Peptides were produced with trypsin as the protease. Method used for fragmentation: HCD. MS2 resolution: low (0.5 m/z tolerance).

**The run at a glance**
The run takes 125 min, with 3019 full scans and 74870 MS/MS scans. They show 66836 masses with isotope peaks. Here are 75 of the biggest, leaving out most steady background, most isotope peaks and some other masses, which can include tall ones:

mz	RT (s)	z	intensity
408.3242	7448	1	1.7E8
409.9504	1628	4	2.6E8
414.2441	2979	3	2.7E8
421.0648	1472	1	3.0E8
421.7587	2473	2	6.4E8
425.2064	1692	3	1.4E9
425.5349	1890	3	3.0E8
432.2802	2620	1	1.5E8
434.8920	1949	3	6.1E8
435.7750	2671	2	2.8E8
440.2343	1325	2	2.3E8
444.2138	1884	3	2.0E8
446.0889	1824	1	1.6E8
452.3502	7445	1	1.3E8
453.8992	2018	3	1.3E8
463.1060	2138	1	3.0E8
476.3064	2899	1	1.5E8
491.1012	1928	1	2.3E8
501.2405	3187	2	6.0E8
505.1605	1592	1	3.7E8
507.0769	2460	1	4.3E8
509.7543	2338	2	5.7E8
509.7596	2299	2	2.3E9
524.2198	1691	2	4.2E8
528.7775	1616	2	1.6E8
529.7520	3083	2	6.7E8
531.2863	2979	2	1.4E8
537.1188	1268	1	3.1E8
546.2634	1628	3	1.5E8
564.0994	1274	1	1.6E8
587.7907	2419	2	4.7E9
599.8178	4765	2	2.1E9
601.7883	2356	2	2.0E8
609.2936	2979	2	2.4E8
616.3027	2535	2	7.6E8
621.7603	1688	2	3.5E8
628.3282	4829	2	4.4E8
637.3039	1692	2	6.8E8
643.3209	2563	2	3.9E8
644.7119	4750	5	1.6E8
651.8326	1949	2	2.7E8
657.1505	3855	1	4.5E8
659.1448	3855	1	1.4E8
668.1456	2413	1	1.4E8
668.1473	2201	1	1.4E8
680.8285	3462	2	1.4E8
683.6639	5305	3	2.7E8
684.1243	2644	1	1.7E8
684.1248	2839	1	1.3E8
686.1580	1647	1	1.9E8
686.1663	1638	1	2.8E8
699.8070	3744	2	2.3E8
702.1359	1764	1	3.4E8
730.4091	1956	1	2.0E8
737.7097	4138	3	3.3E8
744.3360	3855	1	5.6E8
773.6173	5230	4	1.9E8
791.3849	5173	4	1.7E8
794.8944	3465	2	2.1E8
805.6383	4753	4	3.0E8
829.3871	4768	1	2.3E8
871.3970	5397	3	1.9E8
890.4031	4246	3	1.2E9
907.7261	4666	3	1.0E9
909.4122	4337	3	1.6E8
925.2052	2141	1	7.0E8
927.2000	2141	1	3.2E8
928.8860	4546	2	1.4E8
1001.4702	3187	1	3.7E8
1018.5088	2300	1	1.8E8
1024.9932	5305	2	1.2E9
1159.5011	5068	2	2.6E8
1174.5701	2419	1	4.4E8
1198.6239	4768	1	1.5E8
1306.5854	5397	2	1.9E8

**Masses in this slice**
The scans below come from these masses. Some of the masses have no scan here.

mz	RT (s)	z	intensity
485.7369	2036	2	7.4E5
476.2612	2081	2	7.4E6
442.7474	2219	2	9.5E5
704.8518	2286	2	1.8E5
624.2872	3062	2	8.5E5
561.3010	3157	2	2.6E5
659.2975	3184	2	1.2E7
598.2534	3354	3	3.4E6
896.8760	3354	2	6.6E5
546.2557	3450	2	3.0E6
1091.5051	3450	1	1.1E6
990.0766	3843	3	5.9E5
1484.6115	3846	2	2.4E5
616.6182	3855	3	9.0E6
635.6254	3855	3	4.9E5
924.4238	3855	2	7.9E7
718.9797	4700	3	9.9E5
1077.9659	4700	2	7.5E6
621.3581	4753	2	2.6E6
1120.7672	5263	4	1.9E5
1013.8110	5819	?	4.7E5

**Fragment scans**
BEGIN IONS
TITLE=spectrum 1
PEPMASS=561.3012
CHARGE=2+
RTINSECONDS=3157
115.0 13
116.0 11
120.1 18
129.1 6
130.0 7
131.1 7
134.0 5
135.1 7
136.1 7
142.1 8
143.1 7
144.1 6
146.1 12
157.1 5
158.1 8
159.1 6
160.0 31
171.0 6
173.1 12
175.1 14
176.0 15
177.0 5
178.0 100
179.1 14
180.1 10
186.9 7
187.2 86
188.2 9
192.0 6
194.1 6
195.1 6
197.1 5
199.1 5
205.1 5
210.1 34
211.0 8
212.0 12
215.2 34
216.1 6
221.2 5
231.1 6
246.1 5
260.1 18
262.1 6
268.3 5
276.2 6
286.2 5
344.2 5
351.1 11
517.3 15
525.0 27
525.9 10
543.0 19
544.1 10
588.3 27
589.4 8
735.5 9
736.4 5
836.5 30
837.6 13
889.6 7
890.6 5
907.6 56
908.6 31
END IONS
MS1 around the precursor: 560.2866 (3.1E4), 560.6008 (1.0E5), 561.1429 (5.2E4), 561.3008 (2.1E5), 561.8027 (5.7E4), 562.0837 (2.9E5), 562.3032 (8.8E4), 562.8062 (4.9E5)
Best hit: TLATFAGVGER
Confidence in the match: secure, 99%
Runners-up: nothing close
Annotation:
120.1	imm. F
157.1	y1-H2O
158.1	y1-NH3
175.1	y1
187.2	a2
197.1	b2-H2O
215.2	b2
268.3	b3-H2O
344.2	y3-NH3
517.3	y5
588.3	y6
589.4	y6 M+1
735.5	y7
736.4	y7 M+1
836.5	y8
837.6	y8 M+1
889.6	y9-H2O
907.6	y9
908.6	y9 M+1

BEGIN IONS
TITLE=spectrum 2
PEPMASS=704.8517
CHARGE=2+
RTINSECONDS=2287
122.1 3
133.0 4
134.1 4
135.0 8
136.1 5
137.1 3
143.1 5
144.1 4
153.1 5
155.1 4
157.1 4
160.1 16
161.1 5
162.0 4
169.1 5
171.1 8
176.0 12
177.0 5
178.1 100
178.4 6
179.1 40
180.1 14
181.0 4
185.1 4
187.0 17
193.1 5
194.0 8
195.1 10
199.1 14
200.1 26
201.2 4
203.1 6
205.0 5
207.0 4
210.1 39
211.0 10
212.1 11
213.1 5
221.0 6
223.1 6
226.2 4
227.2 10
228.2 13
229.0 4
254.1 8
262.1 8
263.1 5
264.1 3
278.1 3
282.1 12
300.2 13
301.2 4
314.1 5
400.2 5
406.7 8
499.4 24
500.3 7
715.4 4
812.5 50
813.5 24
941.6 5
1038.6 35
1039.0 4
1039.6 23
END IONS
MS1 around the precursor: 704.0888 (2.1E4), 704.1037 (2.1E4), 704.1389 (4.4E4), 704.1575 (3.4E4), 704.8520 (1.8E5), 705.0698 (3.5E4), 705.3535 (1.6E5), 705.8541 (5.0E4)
Best hit: EGLAPEPSEPTGPK
Confidence in the match: secure, 99%
Runners-up: nothing close
Annotation:
169.1	b2-H2O
187.0	b2
226.2	y2-H2O
227.2	y2-NH3
282.1	b3-H2O
300.2	b3
301.2	y3
499.4	y5
500.3	y5 M+1
715.4	y7
812.5	y8
813.5	y8 M+1
941.6	y9
1038.6	y10

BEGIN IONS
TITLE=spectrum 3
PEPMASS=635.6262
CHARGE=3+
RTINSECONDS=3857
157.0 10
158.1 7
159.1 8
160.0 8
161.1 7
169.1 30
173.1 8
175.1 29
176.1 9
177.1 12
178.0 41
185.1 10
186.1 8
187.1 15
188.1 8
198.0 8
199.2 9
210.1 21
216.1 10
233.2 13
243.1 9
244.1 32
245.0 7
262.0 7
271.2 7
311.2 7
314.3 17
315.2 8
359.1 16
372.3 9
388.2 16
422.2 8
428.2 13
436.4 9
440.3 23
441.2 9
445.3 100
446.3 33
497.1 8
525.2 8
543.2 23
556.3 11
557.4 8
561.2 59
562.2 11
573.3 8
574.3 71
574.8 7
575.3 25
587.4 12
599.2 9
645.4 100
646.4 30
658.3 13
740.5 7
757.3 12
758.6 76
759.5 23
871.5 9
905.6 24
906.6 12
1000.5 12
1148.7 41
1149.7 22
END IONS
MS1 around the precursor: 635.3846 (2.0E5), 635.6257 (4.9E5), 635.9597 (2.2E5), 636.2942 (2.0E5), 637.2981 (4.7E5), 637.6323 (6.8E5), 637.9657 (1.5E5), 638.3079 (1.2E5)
Best hit: [+57.0215]-ADDSDPVGGEFLAEGGGVR
Confidence in the match: uncertain, 60%
Runners-up: ADD[+57.0215]SDPVGGEFLAEGGGVR [outside chance, 5%]
Annotation for the first candidate:
175.1	y1
216.1	a2
244.1	b2
314.3	y3-NH3
359.1	b3
388.2	y4
428.2	b4-H2O or y5-NH3
436.4	b9++
445.3	y5
543.2	b5-H2O
556.3	y6-H2O
561.2	b5
562.2	b5 M+1
574.3	y6
645.4	y7
646.4	y7 M+1
658.3	b6
740.5	y8-H2O
757.3	b7
758.6	y8
871.5	b9
905.6	y9
906.6	y9 M+1
1000.5	b10
1148.7	y12
1149.7	y12 M+1

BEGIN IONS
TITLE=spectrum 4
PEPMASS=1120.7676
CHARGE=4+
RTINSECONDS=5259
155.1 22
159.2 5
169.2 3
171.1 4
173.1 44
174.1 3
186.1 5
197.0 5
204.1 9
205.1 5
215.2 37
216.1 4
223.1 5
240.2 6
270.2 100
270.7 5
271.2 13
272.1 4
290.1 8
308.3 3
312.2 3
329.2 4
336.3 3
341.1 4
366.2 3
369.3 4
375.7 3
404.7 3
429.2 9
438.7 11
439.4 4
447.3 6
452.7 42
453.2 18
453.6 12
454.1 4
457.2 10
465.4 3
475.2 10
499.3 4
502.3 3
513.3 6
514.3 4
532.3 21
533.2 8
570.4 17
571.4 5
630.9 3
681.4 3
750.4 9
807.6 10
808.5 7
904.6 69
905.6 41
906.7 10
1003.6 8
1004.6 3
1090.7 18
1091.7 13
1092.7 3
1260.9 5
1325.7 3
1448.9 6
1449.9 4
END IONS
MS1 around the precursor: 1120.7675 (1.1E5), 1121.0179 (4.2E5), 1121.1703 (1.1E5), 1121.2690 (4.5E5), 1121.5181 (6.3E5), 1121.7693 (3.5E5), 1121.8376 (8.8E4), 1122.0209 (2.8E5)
Best hit: no peptide assigned

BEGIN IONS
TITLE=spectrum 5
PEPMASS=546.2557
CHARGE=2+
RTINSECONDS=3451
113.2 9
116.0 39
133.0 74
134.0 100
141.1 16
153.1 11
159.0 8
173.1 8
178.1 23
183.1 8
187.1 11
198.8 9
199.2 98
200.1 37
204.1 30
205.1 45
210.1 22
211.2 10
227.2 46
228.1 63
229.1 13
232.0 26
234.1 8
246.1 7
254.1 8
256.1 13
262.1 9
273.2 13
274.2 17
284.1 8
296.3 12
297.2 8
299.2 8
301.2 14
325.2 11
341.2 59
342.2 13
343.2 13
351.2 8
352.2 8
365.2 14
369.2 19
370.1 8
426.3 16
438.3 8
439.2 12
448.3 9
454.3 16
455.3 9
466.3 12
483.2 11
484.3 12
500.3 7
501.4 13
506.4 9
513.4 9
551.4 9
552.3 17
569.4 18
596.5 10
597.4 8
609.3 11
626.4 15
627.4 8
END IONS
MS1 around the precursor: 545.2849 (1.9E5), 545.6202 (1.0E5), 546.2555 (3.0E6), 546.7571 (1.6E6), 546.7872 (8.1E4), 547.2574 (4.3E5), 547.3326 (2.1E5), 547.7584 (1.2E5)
Best hit: LLNLDGTC[+57.0215]AD
Confidence in the match: secure, 99%
Runners-up: nothing close
Annotation:
116.0	y1-H2O
134.0	y1
187.1	y2-H2O
199.2	a2
205.1	y2
227.2	b2
341.2	b3
365.2	y3
426.3	a4
454.3	b4
466.3	y4
552.3	b5-NH3
569.4	b5
609.3	b6-NH3
626.4	b6
627.4	b6 M+1

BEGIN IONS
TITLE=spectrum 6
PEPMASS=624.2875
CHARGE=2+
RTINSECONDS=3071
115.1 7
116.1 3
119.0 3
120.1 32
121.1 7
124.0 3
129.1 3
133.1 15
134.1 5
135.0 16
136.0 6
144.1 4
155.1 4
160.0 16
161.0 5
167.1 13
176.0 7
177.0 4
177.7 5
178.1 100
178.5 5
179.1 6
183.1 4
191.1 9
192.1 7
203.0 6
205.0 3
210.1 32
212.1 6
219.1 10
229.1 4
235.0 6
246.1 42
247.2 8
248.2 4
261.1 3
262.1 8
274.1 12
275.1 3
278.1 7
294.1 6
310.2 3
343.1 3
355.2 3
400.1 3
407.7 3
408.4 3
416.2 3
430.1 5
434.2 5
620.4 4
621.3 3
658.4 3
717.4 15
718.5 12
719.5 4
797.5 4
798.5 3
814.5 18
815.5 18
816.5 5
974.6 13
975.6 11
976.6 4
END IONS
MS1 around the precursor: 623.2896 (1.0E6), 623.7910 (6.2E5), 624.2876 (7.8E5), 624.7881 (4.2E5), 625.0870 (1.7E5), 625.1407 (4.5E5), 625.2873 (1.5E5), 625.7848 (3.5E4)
Best hit: C[+57.0215]LC[+57.0215]PPGFSGPR
Confidence in the match: secure, 99%
Runners-up: nothing close
Annotation:
120.1	imm. F
133.1	a1
246.1	a2
274.1	b2
434.2	b3
620.4	y6
717.4	y7
797.5	y8-NH3
814.5	y8
974.6	y9

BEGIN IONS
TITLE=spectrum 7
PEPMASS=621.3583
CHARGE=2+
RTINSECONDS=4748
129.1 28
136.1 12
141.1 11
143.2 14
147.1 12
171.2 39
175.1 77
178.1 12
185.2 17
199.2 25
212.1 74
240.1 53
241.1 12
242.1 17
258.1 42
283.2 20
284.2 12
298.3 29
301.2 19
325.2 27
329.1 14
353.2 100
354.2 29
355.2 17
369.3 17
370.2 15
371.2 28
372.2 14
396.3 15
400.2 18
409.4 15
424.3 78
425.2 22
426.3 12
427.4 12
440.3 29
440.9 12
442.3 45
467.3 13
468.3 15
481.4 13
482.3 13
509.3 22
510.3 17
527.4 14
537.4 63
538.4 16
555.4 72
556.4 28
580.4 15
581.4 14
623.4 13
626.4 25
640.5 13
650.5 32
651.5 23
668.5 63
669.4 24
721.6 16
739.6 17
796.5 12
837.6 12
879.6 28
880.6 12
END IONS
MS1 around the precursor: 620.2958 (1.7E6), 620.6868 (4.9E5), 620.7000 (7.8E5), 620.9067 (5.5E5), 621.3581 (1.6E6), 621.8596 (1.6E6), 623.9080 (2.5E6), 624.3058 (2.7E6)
Best hit: EQLALIAGTAVVG
Confidence in the match: secure, 99%
Runners-up: nothing close
Annotation:
175.1	y2
240.1	b2-H2O
258.1	b2
353.2	b3-H2O
371.2	b3
424.3	b4-H2O
442.3	b4
527.4	a5
537.4	b5-H2O
555.4	b5
650.5	b6-H2O
668.5	b6
721.6	b7-H2O
739.6	b7
796.5	b8
879.6	b9-H2O

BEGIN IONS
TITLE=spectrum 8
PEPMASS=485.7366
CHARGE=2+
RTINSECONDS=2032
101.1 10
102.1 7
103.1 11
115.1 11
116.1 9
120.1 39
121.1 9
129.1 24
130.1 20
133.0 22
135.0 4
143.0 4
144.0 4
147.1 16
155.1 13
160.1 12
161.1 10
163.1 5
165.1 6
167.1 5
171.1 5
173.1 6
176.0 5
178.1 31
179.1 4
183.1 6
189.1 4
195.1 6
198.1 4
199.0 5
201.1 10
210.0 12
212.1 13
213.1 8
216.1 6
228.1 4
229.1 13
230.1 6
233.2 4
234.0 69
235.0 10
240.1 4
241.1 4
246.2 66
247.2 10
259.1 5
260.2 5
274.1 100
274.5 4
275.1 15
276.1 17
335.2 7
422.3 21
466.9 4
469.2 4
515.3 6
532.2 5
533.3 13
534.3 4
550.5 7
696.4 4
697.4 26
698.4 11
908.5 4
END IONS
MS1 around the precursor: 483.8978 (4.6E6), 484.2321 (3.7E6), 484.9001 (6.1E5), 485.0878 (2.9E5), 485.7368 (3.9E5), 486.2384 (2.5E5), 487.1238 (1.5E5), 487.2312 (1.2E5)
Best hit: C[+57.0215]LFQSTSK
Confidence in the match: secure, 99%
Runners-up: nothing close
Annotation:
120.1	imm. F
129.1	y1-H2O
133.0	a1
147.1	y1
216.1	y2-H2O
234.0	y2
246.2	a2
274.1	b2
335.2	y3
422.3	y4
533.3	y5-NH3
534.3	y5-NH3 M+1
550.5	y5
697.4	y6
698.4	y6 M+1

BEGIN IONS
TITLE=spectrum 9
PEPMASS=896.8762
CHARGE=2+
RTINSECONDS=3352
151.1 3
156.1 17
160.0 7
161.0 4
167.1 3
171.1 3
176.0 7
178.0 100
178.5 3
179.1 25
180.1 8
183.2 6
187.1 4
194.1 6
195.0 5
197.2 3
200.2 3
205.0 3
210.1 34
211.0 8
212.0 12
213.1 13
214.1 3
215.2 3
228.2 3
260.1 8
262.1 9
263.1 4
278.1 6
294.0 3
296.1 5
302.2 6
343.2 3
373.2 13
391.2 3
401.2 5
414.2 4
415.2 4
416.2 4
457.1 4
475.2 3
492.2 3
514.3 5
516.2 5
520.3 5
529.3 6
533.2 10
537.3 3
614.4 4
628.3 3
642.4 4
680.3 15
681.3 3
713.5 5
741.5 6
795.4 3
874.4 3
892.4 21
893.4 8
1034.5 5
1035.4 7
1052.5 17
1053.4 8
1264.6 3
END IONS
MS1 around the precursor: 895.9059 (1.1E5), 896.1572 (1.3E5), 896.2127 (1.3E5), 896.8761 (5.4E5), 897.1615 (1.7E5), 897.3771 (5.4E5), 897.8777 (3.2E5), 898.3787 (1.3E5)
Best hit: KVDADLVC[+57.0215]PDFC[+57.0215]C[+57.0215]GH
Confidence in the match: secure, 99%
Runners-up: nothing close
Annotation:
156.1	y1
200.2	a2
210.1	b2-H2O
213.1	y2
228.2	b2
343.2	b3
373.2	y3
414.2	b4
516.2	y4-NH3
529.3	b5
533.2	y4
614.4	a6
642.4	b6
680.3	y5
681.3	y5 M+1
741.5	b7
795.4	y6
892.4	y7
893.4	y7 M+1
1052.5	y8
1053.4	y8 M+1
1264.6	y10

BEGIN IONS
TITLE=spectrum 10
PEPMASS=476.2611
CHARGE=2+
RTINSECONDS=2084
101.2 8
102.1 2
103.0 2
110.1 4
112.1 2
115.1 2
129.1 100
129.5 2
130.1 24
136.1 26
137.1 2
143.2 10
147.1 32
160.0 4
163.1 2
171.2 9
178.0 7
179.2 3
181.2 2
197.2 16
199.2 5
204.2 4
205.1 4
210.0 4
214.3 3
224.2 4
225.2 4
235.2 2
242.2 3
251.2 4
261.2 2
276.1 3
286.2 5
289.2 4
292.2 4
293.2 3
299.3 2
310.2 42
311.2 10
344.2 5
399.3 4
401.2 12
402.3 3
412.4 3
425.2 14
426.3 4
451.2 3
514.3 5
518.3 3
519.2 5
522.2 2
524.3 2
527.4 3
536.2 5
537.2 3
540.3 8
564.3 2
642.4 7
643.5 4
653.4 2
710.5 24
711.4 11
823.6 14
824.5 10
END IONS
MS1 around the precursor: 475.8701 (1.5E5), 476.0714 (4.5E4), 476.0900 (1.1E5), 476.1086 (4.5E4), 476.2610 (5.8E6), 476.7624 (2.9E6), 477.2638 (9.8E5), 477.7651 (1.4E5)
Best hit: KLGLDDYK
Confidence in the match: secure, 99%
Runners-up: nothing close
Annotation:
101.2	a1
129.1	y1-H2O
136.1	imm. Y
147.1	y1
214.3	a2
224.2	b2-H2O
225.2	b2-NH3
242.2	b2
292.2	y2-H2O
299.3	b3
310.2	y2
425.2	y3
426.3	y3 M+1
522.2	y4-H2O
527.4	b5
540.3	y4
642.4	b6
643.5	b6 M+1
653.4	y5
710.5	y6
711.4	y6 M+1
823.6	y7

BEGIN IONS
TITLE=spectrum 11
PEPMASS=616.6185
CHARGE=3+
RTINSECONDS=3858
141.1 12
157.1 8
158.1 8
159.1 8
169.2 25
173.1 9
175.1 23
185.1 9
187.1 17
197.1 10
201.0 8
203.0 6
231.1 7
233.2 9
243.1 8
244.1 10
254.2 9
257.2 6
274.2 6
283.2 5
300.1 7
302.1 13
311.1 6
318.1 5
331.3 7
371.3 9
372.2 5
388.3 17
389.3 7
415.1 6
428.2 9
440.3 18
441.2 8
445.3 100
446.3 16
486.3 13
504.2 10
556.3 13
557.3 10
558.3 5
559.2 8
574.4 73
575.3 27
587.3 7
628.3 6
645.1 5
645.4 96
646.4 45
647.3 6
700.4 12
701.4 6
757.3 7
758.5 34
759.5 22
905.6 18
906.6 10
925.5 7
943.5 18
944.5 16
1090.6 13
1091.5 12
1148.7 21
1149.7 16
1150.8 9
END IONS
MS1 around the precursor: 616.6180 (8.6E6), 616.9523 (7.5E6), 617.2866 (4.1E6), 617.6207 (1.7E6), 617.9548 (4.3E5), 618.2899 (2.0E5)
Best hit: ADDSDPVGGEFLAEGGGVR
Confidence in the match: secure, 99%
Runners-up: nothing close
Annotation:
157.1	y1-H2O
159.1	a2
169.2	b2-H2O
175.1	y1
187.1	b2
257.2	y2-NH3
302.1	b3
331.3	y3
371.3	b4-H2O or y4-NH3
388.3	y4
428.2	y5-NH3
445.3	y5
446.3	y5 M+1
486.3	b5-H2O
504.2	b5
556.3	y6-H2O
574.4	y6
575.3	y6 M+1
628.3	y7-NH3
645.4	y7
646.4	y7 M+1
700.4	b7
701.4	b7 M+1
757.3	b8
758.5	y8
905.6	y9
906.6	y9 M+1
925.5	b10-H2O
943.5	b10
1090.6	b11
1148.7	y12
1149.7	y12 M+1

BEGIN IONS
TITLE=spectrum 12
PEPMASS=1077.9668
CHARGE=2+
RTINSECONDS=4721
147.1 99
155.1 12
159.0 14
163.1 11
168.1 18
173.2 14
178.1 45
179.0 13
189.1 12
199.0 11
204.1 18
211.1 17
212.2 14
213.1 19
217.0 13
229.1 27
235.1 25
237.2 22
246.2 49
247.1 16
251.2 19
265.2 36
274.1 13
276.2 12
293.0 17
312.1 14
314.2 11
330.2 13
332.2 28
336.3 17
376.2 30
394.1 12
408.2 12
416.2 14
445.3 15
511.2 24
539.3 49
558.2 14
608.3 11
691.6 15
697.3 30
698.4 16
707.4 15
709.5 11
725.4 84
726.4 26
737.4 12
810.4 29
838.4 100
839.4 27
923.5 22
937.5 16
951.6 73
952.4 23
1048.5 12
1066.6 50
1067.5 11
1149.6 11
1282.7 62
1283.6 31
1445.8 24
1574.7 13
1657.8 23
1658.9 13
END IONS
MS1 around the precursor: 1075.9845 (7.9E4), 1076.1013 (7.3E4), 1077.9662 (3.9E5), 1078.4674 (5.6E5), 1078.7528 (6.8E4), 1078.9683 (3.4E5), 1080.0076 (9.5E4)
Best hit: GNDDHWIIDTDYETYAVQ
Confidence in the match: secure, 99%
Runners-up: nothing close
Annotation:
147.1	y1
155.1	b2-NH3
159.0	imm. W
246.2	y2
511.2	a5
539.3	b5
697.3	a6
707.4	b6-H2O
725.4	b6
726.4	b6 M+1
810.4	a7
838.4	b7
839.4	b7 M+1
923.5	a8
951.6	b8
952.4	b8 M+1
1048.5	b9-H2O
1066.6	b9
1067.5	b9 M+1
1149.6	b10-H2O
1282.7	b11
1283.6	b11 M+1
1445.8	b12
1574.7	b13
1657.8	b14-H2O
1658.9	b14-H2O M+1

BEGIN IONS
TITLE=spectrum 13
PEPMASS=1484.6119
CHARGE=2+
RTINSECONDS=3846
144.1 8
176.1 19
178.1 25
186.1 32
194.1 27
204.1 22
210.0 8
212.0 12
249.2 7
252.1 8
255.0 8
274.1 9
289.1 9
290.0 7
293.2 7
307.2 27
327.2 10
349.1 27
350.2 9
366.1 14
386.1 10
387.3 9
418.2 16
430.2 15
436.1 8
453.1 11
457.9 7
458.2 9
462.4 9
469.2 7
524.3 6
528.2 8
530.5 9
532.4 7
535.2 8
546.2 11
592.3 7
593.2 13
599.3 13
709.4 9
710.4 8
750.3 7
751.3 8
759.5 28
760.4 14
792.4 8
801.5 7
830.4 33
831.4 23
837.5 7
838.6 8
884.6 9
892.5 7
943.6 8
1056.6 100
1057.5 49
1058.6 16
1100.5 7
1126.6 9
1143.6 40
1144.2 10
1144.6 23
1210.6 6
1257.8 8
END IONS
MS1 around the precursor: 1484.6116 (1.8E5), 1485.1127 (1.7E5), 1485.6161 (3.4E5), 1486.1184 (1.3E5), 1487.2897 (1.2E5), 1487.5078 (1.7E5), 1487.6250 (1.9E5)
Best hit: GQYLSM[+15.9949]DTEVEEENALSPEAC[+57.0215]YEC[+57.0215]K
Confidence in the match: probable, 90%
Runners-up: nothing close
Annotation:
186.1	b2
289.1	y2-H2O
307.2	y2
349.1	b3
418.2	y3-H2O
436.1	y3
462.4	b4
532.4	b5-NH3
599.3	y4
759.5	y5
760.4	y5 M+1
830.4	y6
884.6	a8
1056.6	y8
1057.5	y8 M+1
1143.6	y9
1210.6	y20++

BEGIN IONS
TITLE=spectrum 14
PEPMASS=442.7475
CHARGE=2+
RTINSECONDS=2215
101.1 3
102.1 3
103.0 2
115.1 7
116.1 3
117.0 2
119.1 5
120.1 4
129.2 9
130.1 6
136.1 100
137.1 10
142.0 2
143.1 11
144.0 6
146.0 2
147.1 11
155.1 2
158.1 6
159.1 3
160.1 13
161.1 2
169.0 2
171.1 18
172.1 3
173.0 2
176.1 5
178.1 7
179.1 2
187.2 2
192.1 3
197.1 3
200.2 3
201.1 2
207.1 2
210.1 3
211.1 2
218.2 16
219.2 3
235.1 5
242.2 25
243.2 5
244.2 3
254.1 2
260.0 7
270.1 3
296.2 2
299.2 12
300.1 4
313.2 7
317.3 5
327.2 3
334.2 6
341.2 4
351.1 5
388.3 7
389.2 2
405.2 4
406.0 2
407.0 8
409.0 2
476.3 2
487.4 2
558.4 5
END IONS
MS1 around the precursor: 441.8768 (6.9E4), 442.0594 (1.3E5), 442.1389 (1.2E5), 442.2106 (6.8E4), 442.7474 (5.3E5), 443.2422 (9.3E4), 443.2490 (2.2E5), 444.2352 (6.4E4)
Best hit: YYAVAVAK
Confidence in the match: secure, 99%
Runners-up: nothing close
Annotation:
129.2	y1-H2O
147.1	y1
200.2	y2-H2O
218.2	y2
299.2	a2 or y3-H2O
317.3	y3
327.2	b2
388.3	y4
389.2	y4 M+1
487.4	y5
558.4	y6

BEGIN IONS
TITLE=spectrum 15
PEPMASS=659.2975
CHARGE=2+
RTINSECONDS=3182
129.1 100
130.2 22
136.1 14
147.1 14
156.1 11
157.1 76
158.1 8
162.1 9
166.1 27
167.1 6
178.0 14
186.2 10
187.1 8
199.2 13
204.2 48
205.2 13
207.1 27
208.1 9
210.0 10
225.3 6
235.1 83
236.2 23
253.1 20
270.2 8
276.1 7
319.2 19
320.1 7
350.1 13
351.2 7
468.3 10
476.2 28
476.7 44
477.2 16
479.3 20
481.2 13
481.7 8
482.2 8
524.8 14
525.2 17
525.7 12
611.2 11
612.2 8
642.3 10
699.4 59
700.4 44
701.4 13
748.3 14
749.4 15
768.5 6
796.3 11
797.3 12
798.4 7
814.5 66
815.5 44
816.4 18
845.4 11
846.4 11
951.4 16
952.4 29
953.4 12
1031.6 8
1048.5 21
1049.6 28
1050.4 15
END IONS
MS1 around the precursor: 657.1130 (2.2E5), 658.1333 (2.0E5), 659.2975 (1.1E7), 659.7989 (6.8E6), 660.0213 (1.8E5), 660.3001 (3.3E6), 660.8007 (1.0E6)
Best hit: unidentified

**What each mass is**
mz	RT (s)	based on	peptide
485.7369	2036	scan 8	C[+57.0215]LFQSTSK
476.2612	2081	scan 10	KLGLDDYK
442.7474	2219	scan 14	YYAVAVAK
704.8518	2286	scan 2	EGLAPEPSEPTGPK
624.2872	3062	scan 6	C[+57.0215]LC[+57.0215]PPGFSGPR
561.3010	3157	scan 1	TLATFAGVGER
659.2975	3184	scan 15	no label
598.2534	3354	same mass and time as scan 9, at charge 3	KVDADLVC[+57.0215]PDFC[+57.0215]C[+57.0215]GH
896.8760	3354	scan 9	KVDADLVC[+57.0215]PDFC[+57.0215]C[+57.0215]GH
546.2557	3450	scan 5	LLNLDGTC[+57.0215]AD
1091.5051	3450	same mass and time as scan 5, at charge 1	LLNLDGTC[+57.0215]AD
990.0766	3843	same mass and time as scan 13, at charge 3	GQYLSM[+15.9949]DTEVEEENALSPEAC[+57.0215]YEC[+57.0215]K
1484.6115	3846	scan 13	GQYLSM[+15.9949]DTEVEEENALSPEAC[+57.0215]YEC[+57.0215]K
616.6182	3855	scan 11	ADDSDPVGGEFLAEGGGVR
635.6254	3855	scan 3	[+57.0215]-ADDSDPVGGEFLAEGGGVR (uncertain)
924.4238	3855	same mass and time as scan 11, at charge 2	ADDSDPVGGEFLAEGGGVR
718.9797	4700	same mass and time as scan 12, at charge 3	GNDDHWIIDTDYETYAVQ
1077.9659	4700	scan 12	GNDDHWIIDTDYETYAVQ
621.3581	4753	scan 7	EQLALIAGTAVVG
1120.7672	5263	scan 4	no label
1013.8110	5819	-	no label